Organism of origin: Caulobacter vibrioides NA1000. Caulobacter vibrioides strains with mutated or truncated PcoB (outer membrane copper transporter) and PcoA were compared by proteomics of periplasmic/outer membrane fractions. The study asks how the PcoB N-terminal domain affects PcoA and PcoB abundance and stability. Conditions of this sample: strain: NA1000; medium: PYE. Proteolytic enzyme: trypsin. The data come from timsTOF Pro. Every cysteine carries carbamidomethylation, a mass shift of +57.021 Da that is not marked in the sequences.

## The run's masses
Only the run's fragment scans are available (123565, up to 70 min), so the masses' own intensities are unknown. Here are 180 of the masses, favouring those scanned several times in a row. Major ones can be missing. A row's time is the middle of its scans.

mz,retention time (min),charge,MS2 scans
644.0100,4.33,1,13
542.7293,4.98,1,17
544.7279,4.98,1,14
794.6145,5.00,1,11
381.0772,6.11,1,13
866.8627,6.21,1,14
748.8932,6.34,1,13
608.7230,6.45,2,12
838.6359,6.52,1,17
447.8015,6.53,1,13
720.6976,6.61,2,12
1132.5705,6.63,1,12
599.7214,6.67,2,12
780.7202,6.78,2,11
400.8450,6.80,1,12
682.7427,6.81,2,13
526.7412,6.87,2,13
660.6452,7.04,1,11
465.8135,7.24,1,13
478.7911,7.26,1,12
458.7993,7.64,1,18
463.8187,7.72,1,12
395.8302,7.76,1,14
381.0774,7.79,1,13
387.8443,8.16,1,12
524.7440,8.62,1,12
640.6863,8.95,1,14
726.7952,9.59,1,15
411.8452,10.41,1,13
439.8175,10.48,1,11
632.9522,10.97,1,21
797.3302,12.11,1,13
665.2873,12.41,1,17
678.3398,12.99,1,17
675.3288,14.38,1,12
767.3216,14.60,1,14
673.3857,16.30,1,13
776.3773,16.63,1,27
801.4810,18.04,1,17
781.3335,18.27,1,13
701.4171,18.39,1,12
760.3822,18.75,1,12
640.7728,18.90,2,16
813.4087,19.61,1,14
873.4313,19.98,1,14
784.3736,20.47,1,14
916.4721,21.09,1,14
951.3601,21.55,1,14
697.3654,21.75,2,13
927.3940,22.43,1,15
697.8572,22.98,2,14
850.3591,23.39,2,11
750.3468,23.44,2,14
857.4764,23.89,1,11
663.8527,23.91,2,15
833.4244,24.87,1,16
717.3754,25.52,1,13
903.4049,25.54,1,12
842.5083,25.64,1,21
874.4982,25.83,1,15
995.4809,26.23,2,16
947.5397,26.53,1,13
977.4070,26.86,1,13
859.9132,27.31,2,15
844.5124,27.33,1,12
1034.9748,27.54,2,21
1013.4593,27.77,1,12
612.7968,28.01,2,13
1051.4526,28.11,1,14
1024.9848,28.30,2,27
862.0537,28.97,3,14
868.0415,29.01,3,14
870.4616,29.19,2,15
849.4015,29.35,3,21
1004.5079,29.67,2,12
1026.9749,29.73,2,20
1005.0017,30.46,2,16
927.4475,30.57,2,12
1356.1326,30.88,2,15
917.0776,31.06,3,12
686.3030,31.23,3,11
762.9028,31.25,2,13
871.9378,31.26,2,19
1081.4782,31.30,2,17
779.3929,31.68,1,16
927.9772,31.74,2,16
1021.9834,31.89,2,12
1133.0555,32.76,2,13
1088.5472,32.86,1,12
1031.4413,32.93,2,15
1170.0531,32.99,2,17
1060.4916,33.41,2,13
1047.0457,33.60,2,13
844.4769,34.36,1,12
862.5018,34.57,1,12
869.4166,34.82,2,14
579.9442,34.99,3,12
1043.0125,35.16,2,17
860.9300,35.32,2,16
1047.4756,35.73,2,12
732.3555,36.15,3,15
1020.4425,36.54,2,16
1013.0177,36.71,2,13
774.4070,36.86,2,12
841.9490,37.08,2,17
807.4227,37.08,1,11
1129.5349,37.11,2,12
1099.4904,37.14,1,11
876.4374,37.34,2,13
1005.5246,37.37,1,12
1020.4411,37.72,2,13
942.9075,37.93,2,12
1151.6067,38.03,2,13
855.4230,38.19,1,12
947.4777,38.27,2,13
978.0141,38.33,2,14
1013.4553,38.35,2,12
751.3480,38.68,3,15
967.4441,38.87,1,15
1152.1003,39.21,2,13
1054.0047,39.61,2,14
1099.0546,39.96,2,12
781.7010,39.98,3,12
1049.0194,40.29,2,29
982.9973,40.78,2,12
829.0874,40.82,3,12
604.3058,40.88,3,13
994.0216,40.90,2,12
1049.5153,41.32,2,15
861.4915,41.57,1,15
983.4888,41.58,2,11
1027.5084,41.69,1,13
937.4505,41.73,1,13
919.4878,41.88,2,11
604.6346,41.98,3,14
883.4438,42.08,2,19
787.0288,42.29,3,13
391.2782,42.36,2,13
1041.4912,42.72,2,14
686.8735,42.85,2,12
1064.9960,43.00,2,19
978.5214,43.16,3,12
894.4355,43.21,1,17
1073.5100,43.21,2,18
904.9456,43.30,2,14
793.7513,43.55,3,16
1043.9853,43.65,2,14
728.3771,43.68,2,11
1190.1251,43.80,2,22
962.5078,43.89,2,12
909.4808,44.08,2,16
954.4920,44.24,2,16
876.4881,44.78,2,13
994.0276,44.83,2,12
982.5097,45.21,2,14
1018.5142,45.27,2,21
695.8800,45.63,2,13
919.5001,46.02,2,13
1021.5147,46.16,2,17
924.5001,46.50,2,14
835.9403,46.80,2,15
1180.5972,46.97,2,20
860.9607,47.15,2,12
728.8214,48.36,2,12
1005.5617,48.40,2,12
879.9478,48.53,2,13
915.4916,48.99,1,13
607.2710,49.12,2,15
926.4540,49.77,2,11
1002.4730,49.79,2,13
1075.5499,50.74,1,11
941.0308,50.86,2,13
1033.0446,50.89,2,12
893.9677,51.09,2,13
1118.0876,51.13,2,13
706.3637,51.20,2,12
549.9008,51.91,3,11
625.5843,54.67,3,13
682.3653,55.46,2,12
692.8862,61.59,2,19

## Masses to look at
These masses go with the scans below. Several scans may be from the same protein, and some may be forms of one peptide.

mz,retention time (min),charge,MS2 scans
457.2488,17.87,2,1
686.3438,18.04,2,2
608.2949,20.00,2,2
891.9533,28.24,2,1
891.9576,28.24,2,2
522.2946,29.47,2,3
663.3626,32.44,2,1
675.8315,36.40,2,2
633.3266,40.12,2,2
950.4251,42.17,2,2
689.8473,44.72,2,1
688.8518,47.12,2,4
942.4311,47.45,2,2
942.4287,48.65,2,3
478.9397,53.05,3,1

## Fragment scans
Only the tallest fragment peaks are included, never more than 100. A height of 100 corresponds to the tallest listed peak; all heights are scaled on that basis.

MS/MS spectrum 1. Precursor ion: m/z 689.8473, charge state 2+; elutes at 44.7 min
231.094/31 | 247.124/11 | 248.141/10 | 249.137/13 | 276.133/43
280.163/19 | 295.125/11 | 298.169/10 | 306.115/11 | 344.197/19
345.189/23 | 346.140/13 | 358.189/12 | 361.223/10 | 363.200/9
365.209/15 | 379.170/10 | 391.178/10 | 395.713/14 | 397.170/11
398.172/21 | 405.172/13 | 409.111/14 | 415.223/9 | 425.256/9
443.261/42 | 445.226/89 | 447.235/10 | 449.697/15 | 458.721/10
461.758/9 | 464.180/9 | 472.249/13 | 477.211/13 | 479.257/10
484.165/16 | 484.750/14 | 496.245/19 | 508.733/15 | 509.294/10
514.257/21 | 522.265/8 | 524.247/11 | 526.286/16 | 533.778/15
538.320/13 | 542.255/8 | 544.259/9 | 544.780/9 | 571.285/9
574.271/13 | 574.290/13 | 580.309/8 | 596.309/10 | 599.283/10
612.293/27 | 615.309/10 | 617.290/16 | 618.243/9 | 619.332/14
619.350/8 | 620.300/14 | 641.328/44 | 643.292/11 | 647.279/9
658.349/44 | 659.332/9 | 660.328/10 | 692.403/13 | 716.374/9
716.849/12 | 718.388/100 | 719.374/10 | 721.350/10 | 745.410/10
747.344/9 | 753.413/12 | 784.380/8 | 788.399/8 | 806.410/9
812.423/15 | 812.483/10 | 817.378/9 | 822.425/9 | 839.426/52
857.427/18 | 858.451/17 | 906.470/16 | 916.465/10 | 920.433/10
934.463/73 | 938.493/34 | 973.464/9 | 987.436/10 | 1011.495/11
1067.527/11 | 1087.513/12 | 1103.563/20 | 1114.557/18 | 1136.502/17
Sequence: FQPVFVSEPTVE
Match probability: 99%
Source protein: Chaperone protein ClpB (clpB, Q9A9T4)
Fragment matches:
- b6+, 718.388
- y4+, 445.226
- b8+, 934.463
- b2+, 276.133
- int PVFV, 443.261
- a3+, 345.189
- y10+, 1103.563
- int PVF, 344.197
- b10-H2O+, 1114.557
- a8+, 906.470
- b5+, 619.332
- y5+, 574.271
- b4+, 472.249
- y6-H2O+, 643.292
- y2+, 247.124
- a2+, 248.141
- b8-H2O+, 916.465
- b7-NH3+, 788.399

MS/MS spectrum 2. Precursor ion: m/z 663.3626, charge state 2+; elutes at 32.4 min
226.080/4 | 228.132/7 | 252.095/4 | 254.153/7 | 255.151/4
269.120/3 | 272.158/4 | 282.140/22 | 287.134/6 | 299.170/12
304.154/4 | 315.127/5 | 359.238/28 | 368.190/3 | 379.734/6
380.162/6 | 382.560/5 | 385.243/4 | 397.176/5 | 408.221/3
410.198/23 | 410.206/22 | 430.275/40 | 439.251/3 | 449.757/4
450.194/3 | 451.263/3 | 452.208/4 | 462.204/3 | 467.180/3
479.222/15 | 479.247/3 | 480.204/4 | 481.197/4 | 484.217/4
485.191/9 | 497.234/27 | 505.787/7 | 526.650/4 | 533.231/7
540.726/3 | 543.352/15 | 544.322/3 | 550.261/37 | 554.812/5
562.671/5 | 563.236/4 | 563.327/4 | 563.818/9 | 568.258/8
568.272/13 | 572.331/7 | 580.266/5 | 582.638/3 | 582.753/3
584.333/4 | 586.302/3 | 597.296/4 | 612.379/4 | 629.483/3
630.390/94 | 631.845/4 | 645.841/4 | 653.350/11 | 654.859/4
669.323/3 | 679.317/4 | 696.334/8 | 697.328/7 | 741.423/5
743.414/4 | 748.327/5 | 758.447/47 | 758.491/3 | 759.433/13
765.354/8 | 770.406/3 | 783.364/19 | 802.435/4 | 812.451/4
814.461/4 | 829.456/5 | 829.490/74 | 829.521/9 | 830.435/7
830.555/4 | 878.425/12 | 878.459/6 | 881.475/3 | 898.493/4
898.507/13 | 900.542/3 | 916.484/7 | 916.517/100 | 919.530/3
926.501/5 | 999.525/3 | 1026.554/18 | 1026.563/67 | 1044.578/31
Sequence: [-17.0265]-QAVQSAQSLALAR
Match probability: 99%
Source protein: Chaperone protein ClpB (clpB, Q9A9T4)
Fragment matches:
- y9+, 916.517
- y6+, 630.390
- y8+, 829.490
- y10-H2O+, 1026.563
- y7+, 758.447
- y4+, 430.275
- b6-H2O+, 550.261
- y10+, 1044.578
- y3+, 359.238
- b5+, 497.234
- b4+, 410.206
- b3+, 282.140
- b8+, 783.364
- y5+, 543.352
- b5-H2O+, 479.222
- b6+, 568.272
- y9-H2O+, 898.507
- int AVQ, 299.170
- b9-H2O+, 878.425
- y11-NH3++, 563.818
- b7+, 696.334
- b8-H2O+, 765.354
- y11++, 572.331
- a3+, 254.153
- int VQ, 228.132
- int QSA, 287.134
- y7++, 379.734
- y7-NH3+, 741.423
- y6-H2O+, 612.379
- precursor-NH3++, 654.859
- y8-NH3+, 812.451
- int SLA, 272.158
- y9-H2O++, 449.757
- int SLAL, 385.243
- b5-NH3+, 480.204
- y11-H2O++, 563.327
- b7-NH3+, 679.317

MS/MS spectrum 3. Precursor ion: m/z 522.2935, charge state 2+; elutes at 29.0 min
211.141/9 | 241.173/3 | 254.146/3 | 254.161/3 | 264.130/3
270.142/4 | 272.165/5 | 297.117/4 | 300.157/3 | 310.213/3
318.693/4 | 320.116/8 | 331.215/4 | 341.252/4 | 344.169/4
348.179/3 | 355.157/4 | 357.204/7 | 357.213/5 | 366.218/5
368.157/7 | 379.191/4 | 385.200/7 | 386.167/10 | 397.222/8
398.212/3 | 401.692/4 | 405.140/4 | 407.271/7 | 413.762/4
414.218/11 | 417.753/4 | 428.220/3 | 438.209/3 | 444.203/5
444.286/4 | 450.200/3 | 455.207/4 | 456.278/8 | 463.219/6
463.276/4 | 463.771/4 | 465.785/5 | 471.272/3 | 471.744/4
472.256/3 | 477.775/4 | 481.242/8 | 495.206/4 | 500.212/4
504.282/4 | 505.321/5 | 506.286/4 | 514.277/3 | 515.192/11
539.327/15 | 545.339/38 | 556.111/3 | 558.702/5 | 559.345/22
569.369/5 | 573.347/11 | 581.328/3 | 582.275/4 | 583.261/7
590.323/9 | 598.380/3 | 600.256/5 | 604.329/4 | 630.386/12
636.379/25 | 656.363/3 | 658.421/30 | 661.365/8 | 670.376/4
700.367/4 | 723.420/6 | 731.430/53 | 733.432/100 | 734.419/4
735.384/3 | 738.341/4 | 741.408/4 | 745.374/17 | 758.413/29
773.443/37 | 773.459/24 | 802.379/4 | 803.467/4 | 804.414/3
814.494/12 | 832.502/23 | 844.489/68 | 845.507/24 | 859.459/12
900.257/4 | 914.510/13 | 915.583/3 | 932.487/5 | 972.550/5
Sequence: AGAADLTLVGR
Match probability: 99%
Source protein: Type II secretion system protein N (CCNA_00182, A0A0H3C3Z1)
Fragment matches:
- y8+, 844.489
- y5+, 545.339
- y6+, 658.421
- y7+, 773.459
- b5+, 386.167
- b6-H2O+, 481.242
- b5-H2O+, 368.157
- y10+, 972.550
- y10-H2O++, 477.775
- y3+, 331.215
- y4+, 444.286
- int ADL, 300.157

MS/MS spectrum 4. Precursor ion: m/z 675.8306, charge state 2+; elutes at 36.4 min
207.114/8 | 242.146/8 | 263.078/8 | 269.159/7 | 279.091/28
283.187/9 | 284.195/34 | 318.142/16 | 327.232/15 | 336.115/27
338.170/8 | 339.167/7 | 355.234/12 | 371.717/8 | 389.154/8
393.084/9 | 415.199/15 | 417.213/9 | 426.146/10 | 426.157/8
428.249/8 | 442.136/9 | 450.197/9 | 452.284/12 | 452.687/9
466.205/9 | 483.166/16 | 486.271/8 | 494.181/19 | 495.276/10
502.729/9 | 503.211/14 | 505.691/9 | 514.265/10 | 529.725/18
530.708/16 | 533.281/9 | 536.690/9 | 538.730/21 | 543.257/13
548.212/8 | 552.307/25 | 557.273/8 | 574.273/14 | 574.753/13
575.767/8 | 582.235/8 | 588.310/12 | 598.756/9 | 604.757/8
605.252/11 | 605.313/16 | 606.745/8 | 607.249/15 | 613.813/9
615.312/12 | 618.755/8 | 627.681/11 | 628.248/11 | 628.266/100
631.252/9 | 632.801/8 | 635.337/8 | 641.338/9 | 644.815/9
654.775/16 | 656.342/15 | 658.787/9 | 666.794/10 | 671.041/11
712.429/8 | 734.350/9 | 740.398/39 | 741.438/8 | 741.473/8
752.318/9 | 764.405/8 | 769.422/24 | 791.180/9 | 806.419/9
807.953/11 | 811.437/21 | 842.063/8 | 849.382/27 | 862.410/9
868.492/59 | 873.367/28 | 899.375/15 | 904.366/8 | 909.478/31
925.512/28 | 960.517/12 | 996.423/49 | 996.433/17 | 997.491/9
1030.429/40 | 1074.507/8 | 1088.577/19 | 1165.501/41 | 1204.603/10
Sequence: LIGAPPGYVGYDE
Match probability: 99%
Source protein: Chaperone protein ClpB (clpB, Q9A9T4)
Fragment matches:
- b9+, 868.492
- b3+, 284.195
- b10+, 925.512
- b8+, 769.422
- b11+, 1088.577
- y9+, 996.433
- y4+, 483.166
- y8+, 899.375
- b4+, 355.234
- b5+, 452.284
- y3+, 426.146
- y5+, 582.235

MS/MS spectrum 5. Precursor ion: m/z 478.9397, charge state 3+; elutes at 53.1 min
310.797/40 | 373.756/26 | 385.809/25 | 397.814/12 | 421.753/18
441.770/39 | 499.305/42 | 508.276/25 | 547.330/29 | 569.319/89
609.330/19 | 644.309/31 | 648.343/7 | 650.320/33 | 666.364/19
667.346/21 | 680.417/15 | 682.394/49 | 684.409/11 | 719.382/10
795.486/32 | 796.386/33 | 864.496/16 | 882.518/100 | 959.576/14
Sequence: GGLDPLSLLTGHVR
Match probability: 90%
Source protein: Type II secretion system protein N (CCNA_00182, A0A0H3C3Z1)
Fragment matches:
- y8+, 882.518
- y5+, 569.319
- y6+, 682.394
- y8++, 441.770
- y7+, 795.486
- y8-H2O+, 864.496

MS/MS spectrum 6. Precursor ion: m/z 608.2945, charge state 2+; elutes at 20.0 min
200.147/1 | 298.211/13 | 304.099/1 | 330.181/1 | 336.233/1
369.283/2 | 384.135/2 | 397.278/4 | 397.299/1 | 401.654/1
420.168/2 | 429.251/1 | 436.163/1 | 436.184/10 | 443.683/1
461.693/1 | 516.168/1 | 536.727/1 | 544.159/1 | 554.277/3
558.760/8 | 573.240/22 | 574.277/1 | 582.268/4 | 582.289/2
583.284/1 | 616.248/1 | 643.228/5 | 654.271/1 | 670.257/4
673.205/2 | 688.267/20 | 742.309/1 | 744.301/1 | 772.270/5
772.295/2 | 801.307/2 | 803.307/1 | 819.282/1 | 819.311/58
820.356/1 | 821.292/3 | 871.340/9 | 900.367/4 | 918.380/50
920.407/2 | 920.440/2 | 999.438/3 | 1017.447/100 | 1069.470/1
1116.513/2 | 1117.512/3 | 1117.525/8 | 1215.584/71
Sequence: VVVVMDHCEK
Match probability: 99%
Source protein: Succinyl-CoA:3-ketoacid-coenzyme A transferase subunit B (CCNA_00207, A0A0H3C682)
Fragment matches:
- y8+, 1017.447
- precursor+, 1215.584
- y6+, 819.311
- y7+, 918.380
- y4+, 573.240
- y5+, 688.267
- b3+, 298.211
- y3+, 436.184
- y9++, 558.760
- y7-H2O+, 900.367
- y5-H2O+, 670.257
- b4+, 397.278
- y8-H2O+, 999.438
- y6-H2O+, 801.307
- int MDH, 384.135
- y9+, 1116.513
- a4+, 369.283
- int MDHC, 544.159
- int VVM, 330.181
- b9+, 1069.470
- int VVVM, 429.251

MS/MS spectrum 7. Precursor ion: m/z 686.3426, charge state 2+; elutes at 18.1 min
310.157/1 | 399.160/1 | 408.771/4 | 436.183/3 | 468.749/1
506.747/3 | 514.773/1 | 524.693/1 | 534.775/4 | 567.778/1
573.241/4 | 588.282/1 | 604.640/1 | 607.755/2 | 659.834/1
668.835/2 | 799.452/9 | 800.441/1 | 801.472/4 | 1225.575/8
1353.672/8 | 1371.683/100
Against scan 6, the neutral mass is about 156.10 Da heavier. The peaks in common include that scan's y3+ and y4+. Moved by the same mass: scan 6's b9+ to 1225.575 (b10+ here).
Sequence: RVVVVMDHCEK
Match probability: 90%
Source protein: Succinyl-CoA:3-ketoacid-coenzyme A transferase subunit B (CCNA_00207, A0A0H3C682)
Fragment matches:
- precursor+, 1371.683
- b7+, 799.452
- b10+, 1225.575
- y4+, 573.241
- y3+, 436.183
- b8++, 468.749

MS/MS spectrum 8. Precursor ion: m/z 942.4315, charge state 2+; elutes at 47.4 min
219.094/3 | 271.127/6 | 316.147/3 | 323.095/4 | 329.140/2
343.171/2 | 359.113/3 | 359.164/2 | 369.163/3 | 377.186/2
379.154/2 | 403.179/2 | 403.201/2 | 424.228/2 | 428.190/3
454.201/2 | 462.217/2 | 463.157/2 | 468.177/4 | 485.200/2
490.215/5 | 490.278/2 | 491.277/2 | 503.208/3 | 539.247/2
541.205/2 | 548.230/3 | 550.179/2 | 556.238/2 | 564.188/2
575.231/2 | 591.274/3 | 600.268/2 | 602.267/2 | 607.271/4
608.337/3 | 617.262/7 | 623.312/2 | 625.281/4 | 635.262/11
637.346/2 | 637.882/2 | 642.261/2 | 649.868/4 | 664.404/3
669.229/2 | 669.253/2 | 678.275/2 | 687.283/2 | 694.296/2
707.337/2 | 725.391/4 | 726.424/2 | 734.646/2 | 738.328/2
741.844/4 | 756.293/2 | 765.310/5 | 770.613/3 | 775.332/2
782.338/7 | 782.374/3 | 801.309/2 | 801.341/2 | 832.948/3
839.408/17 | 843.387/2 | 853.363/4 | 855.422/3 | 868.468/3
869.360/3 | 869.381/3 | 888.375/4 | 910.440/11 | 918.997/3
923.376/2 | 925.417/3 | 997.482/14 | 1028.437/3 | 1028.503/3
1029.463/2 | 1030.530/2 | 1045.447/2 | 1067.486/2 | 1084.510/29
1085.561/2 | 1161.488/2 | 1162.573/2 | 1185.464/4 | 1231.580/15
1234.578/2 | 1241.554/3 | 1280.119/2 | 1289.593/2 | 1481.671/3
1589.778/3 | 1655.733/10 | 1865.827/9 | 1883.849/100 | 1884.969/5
Sequence: LDSSSYFSSADSFAMIR
Match probability: 99%
Source protein: Succinyl-CoA:3-ketoacid-coenzyme A transferase subunit B (CCNA_00207, A0A0H3C682)
Fragment matches:
- precursor+, 1883.849
- y10+, 1084.510
- y7+, 839.408
- y11+, 1231.580
- y9+, 997.482
- y8+, 910.440
- b6-H2O+, 635.262
- y15+, 1655.733
- b7-H2O+, 782.338
- b5+, 490.215
- b8-H2O+, 869.360
- b3+, 316.147
- y13+, 1481.671
- b4+, 403.179
- int SSYF, 485.200
- b10+, 1045.447
- y4+, 490.278
- y10-NH3+, 1067.486
- a5+, 462.217
- y5+, 637.346

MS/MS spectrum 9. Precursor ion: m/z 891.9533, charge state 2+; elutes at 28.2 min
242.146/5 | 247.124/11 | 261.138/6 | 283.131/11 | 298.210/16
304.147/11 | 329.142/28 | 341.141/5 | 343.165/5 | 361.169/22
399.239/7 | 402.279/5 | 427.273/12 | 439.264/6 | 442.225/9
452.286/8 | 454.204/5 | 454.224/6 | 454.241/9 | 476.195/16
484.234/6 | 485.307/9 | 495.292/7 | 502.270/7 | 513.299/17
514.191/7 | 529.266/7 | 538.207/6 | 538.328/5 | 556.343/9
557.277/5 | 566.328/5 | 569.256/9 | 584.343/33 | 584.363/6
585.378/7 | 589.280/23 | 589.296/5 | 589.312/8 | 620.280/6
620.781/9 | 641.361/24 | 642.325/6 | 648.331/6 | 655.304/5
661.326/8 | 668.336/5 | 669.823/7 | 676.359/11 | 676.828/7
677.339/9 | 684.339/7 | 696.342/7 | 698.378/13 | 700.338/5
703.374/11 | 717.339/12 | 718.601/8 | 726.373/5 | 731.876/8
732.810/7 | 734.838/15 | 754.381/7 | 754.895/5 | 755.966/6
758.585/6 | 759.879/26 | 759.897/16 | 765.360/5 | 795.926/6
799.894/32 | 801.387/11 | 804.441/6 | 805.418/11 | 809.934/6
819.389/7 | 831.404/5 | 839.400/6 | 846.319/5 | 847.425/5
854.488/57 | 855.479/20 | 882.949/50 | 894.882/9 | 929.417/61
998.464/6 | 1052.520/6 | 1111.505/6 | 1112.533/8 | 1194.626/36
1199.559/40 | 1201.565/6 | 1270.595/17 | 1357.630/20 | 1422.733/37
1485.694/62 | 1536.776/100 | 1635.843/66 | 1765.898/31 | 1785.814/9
Sequence: ALIQSAGGRPDQLDGGVE
Match probability: 99%
Source protein: Chaperone protein ClpB (clpB, Q9A9T4)
Fragment matches:
- b16+, 1536.776
- b17+, 1635.843
- y15+, 1485.694
- y9+, 929.417
- b9+, 854.488
- precursor-H2O++, 882.949
- y12+, 1199.559
- b14+, 1422.733
- b12+, 1194.626
- b6+, 584.343
- y16++, 799.894
- int DGGV, 329.142
- b16-H2O++, 759.879
- b7+, 641.361
- y6+, 589.280
- y4+, 361.169
- y14+, 1357.630
- y13+, 1270.595
- b5+, 513.299
- b3+, 298.210
- y5+, 476.195
- y15-NH3++, 734.838
- b8+, 698.378
- y7+, 717.339
- y2+, 247.124
- y3+, 304.147
- a5+, 485.307
- a6+, 556.343
- int PDQLD, 569.256
- b15-NH3++, 731.876
- b5-H2O+, 495.292
- int PDQL, 454.224
- y4-H2O+, 343.165
- b6-H2O+, 566.328
- b12-NH3++, 589.296
- y17-H2O++, 847.425

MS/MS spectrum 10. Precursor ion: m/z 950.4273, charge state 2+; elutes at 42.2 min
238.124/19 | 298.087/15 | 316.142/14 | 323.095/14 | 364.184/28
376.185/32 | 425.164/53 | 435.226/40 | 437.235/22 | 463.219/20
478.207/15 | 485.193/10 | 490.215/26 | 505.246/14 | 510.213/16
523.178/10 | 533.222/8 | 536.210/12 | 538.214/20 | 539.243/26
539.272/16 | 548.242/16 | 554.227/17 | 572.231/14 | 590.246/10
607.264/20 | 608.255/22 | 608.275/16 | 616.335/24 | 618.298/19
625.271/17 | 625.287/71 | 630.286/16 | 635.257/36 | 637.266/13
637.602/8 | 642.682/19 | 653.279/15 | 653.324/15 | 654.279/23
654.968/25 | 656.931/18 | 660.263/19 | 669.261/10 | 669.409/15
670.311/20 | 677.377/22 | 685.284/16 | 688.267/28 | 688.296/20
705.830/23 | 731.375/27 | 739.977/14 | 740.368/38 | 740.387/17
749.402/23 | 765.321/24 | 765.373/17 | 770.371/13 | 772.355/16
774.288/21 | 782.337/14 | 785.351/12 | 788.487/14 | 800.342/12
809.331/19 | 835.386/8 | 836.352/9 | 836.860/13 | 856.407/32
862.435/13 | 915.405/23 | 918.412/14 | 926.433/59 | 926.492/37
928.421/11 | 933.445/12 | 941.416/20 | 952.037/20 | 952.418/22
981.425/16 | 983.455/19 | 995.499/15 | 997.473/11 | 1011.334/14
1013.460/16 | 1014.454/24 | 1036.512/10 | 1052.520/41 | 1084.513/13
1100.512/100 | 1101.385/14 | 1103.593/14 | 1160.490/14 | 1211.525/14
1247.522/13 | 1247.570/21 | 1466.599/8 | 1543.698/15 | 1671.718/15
Compared with scan 8, this peptide measures about 15.99 Da heavier. The peaks in common include scan 8's b5+. Shifted by that mass: scan 8's y8+ to 926.433, y9+ to 1013.460, y10+ to 1100.512, y11+ to 1247.570, y15+ to 1671.718.
Sequence: LDSSSYFSSADSFAM[+15.9949]IR
Match probability: 99%
Source protein: Succinyl-CoA:3-ketoacid-coenzyme A transferase subunit B (CCNA_00207, A0A0H3C682)
Fragment matches:
- y10+, 1100.512
- y8+, 926.433
- int SSSY, 425.164
- y6+, 740.368
- b6-H2O+, 635.257
- b5+, 490.215
- y12++, 705.830
- y11+, 1247.570
- precursor-H2O++, 941.416
- a7+, 772.355
- y9+, 1013.460
- b6+, 653.279
- y15+, 1671.718
- b7-H2O+, 782.337
- b11+, 1160.490
- y8-CH4SO+, 862.435
- b12+, 1247.522
- b7+, 800.342
- y10-CH4SO+, 1036.512

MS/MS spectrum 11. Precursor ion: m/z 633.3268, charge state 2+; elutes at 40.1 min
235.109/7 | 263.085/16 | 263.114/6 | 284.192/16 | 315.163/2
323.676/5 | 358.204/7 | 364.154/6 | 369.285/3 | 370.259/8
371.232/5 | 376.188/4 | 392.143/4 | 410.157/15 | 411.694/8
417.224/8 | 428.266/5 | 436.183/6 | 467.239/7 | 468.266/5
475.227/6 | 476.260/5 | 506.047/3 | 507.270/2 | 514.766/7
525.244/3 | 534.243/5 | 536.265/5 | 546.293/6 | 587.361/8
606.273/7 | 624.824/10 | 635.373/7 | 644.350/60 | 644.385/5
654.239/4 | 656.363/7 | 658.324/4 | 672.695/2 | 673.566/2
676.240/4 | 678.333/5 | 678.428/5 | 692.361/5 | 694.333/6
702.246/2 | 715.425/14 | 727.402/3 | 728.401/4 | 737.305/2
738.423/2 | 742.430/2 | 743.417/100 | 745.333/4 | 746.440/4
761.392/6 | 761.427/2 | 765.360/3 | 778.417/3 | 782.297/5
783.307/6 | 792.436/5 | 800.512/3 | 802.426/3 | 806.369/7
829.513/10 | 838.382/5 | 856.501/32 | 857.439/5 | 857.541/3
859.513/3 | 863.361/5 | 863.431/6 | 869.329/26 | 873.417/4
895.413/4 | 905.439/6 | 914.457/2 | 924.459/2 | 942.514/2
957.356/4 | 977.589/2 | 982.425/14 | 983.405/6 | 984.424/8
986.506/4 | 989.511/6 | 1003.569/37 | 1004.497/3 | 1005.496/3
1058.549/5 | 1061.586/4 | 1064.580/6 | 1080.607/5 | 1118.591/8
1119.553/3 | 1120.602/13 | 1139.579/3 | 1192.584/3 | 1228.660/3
Sequence: RPYQVVLFDE
Match probability: 99%
Source protein: Chaperone protein ClpB (clpB, Q9A9T4)
Fragment matches:
- b6+, 743.417
- b5+, 644.350
- b8+, 1003.569
- b7+, 856.501
- y2+, 263.085
- y3+, 410.157
- a6+, 715.425
- b3+, 417.224
- b9+, 1118.591
- int LFD, 376.188
- y3-H2O+, 392.143

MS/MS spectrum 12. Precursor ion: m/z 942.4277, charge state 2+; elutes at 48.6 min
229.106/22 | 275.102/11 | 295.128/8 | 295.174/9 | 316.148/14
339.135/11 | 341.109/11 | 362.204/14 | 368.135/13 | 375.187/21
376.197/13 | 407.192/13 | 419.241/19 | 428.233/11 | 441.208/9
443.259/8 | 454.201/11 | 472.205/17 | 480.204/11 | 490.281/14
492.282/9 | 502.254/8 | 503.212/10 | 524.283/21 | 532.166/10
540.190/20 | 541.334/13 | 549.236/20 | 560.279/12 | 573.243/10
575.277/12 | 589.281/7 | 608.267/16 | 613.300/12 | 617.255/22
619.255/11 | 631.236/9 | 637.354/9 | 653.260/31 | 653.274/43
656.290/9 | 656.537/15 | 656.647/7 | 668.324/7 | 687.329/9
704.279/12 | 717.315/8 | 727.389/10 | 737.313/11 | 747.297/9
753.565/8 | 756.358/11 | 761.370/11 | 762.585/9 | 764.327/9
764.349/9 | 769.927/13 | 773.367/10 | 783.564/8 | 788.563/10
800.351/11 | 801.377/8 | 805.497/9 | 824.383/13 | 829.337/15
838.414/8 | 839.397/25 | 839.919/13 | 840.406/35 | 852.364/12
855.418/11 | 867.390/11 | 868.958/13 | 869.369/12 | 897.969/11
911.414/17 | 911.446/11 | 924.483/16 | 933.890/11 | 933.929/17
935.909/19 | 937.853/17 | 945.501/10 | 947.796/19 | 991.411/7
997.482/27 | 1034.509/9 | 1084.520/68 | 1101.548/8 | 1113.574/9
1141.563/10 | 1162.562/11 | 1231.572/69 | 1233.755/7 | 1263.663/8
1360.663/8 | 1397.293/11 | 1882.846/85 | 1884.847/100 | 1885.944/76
Same precursor as scan 8. Shared peaks include scan 8's b3+, y4+, y5+, y7+, y9+, y10+ and y11+.
Sequence: LDSSSYFSSADSFAMIR
Match probability: 99%
Source protein: Succinyl-CoA:3-ketoacid-coenzyme A transferase subunit B (CCNA_00207, A0A0H3C682)
Fragment matches:
- y11+, 1231.572
- y10+, 1084.520
- b6+, 653.274
- y9+, 997.482
- y7+, 839.397
- y3+, 419.241
- precursor-NH3++, 933.929
- b5-H2O+, 472.205
- b3+, 316.148
- y4+, 490.281
- b8-H2O+, 869.369
- b7+, 800.351
- y5+, 637.354

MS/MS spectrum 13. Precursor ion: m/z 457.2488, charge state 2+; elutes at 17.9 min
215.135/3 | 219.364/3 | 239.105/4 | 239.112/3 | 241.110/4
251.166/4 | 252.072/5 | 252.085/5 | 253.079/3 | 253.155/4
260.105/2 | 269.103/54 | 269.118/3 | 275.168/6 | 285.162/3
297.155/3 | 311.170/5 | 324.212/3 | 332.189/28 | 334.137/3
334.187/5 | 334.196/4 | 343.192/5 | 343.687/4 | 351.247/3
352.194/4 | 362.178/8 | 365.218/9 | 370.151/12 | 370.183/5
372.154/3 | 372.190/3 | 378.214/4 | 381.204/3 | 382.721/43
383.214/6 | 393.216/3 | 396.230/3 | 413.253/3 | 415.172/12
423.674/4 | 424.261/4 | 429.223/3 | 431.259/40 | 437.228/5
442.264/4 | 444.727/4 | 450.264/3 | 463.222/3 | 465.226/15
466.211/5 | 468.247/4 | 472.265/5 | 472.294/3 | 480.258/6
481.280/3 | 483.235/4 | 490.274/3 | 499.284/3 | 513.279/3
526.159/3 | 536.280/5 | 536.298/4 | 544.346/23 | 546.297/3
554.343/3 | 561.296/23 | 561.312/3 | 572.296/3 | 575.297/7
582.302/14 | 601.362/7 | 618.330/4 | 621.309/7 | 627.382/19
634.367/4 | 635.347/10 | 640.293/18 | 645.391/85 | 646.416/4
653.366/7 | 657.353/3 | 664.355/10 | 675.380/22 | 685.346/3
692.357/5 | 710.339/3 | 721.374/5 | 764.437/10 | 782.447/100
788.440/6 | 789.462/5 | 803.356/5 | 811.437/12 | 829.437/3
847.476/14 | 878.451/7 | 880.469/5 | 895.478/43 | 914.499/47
Sequence: MHTLVGAGK
Match probability: 99%
Source protein: Chaperone protein ClpB (clpB, Q9A9T4)
Fragment matches:
- y8+, 782.447
- y7+, 645.391
- b2+, 269.103
- y8-H2O++, 382.721
- y5+, 431.259
- y4+, 332.189
- y6+, 544.346
- y7-H2O+, 627.382
- b4-H2O+, 465.226
- b5+, 582.302
- b3+, 370.151
- y8-H2O+, 764.437
- b6-H2O+, 621.309
- y3+, 275.168
- y8-NH3++, 383.214
- int HTL-H2O, 334.187
- b7-H2O+, 692.357
- int HTL, 352.194
- a2+, 241.110
- b4+, 483.235
- int HT, 239.112

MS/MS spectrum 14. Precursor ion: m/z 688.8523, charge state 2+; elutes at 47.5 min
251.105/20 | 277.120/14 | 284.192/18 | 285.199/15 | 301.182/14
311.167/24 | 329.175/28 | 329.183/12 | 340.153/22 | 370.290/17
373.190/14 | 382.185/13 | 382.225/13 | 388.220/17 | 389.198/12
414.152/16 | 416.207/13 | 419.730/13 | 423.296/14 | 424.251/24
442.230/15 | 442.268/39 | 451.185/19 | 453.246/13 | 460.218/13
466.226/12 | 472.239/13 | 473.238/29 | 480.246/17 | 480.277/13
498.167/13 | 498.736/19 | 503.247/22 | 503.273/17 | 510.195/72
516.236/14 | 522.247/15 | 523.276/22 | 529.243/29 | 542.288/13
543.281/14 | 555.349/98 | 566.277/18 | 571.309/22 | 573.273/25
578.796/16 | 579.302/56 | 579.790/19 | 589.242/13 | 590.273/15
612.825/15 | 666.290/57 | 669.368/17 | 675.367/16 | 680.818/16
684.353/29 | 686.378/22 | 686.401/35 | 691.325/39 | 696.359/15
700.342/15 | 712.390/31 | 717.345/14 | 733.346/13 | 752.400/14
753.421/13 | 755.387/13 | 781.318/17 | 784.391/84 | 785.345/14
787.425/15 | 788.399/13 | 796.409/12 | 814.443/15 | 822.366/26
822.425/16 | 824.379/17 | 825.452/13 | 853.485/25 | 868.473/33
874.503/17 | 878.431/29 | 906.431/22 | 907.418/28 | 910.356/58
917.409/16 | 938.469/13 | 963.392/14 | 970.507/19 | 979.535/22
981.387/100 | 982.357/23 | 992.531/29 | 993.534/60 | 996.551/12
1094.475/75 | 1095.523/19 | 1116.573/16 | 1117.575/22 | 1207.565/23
Sequence: NTLIIMTSNLGAE
Match probability: 99%
Source protein: Chaperone protein ClpB (clpB, Q9A9T4)
Fragment matches:
- b5+, 555.349
- b4+, 442.268
- y7+, 691.325
- b6+, 686.401
- y8+, 822.366
- b4-H2O+, 424.251
- b3-H2O+, 311.167
- y5+, 503.247
- b9-H2O+, 970.507
- b6-NH3+, 669.368
- y6+, 590.273
- b7+, 787.425
- a3+, 301.182
- b3+, 329.183
- y4+, 389.198

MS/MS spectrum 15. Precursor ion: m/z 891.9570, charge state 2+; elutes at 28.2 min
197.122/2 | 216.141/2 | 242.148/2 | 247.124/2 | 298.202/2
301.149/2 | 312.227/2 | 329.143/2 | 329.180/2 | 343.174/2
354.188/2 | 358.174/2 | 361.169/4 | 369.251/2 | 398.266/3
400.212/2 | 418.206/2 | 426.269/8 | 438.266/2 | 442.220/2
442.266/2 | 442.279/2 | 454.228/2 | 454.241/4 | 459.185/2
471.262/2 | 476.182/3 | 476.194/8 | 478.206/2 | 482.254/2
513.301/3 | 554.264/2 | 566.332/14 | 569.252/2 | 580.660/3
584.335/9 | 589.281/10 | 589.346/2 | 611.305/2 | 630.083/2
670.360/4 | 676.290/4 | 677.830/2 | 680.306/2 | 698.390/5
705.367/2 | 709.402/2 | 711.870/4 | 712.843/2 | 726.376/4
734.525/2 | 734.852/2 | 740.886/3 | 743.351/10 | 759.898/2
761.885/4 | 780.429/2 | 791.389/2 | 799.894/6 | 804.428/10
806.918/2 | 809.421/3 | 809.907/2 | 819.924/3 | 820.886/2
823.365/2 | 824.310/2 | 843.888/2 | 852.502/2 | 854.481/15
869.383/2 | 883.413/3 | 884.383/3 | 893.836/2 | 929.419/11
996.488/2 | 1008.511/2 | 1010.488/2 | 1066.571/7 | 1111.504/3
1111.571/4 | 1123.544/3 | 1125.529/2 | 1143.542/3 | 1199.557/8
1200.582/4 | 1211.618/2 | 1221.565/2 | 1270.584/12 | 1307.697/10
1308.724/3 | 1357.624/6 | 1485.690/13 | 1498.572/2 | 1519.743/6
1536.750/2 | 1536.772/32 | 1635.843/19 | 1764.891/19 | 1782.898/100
The same precursor as scan 9 and at about the same time. Shared peaks include that scan's y5+, y6+, y9+, y12+, y13+, y14+, y15+ and y16++.
Sequence: ALIQSAGGRPDQLDGGVE
Match probability: 99%
Source protein: Chaperone protein ClpB (clpB, Q9A9T4)
Fragment matches:
- precursor+, 1782.898
- b16+, 1536.772
- b17+, 1635.843
- b9+, 854.481
- b6-H2O+, 566.332
- y15+, 1485.690
- y13+, 1270.584
- y9+, 929.419
- y6+, 589.281
- y15++, 743.351
- b13+, 1307.697
- b6+, 584.335
- y12+, 1199.557
- b4+, 426.269
- y5+, 476.194
- b11+, 1066.571
- y16++, 799.894
- y14+, 1357.624
- b16-NH3+, 1519.743
- b8+, 698.390
- y4+, 361.169
- b14++, 711.870
- b17-H2O++, 809.421
- b5+, 513.301
- int DGGV, 329.143
- int IQ, 242.148
- y2+, 247.124
- int IQS, 329.180
- int PDQLD, 569.252
- b16-H2O++, 759.898
- b17-NH3++, 809.907
- int PDQL, 454.228
- y11-NH3+, 1125.529
- int LIQS, 442.266
- y16-NH3++, 791.389

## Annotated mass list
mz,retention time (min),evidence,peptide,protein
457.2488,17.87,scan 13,MHTLVGAGK,clpB
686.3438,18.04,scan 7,RVVVVMDHCEK,Succinyl-CoA:3-ketoacid-coenzyme A transferase subunit B (A0A0H3C682)
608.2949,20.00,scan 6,VVVVMDHCEK,Succinyl-CoA:3-ketoacid-coenzyme A transferase subunit B (A0A0H3C682)
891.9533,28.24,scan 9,ALIQSAGGRPDQLDGGVE,clpB
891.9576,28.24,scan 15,ALIQSAGGRPDQLDGGVE,clpB
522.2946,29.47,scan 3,AGAADLTLVGR,Type II secretion system protein N (A0A0H3C3Z1)
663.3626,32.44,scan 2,[-17.0265]-QAVQSAQSLALAR,clpB
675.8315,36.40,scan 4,LIGAPPGYVGYDE,clpB
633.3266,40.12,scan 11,RPYQVVLFDE,clpB
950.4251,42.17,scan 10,LDSSSYFSSADSFAM[+15.9949]IR,Succinyl-CoA:3-ketoacid-coenzyme A transferase subunit B (A0A0H3C682)
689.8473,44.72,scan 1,FQPVFVSEPTVE,clpB
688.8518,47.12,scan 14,NTLIIMTSNLGAE,clpB
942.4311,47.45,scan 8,LDSSSYFSSADSFAMIR,Succinyl-CoA:3-ketoacid-coenzyme A transferase subunit B (A0A0H3C682)
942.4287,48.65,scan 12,LDSSSYFSSADSFAMIR,Succinyl-CoA:3-ketoacid-coenzyme A transferase subunit B (A0A0H3C682)
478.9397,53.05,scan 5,GGLDPLSLLTGHVR,Type II secretion system protein N (A0A0H3C3Z1)

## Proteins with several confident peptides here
- Scans 1, 2, 4, 9, 11, 13, 14 and 15: 7 peptides of Chaperone protein ClpB (clpB, Q9A9T4). These scans cover residues 12-24, 48-65, 280-288, 333-344, 644-656, 667-676 and 709-721 of its 859 residues.
- Scans 3 and 5: 2 peptides of Type II secretion system protein N (CCNA_00182, A0A0H3C3Z1). These scans cover residues 66-79 and 181-191 of its 238 residues.
- Scans 6, 7, 8, 10 and 12: 3 peptides of Succinyl-CoA:3-ketoacid-coenzyme A transferase subunit B (CCNA_00207, A0A0H3C682). These scans cover residues 77-93 and 138-148 of its 213 residues.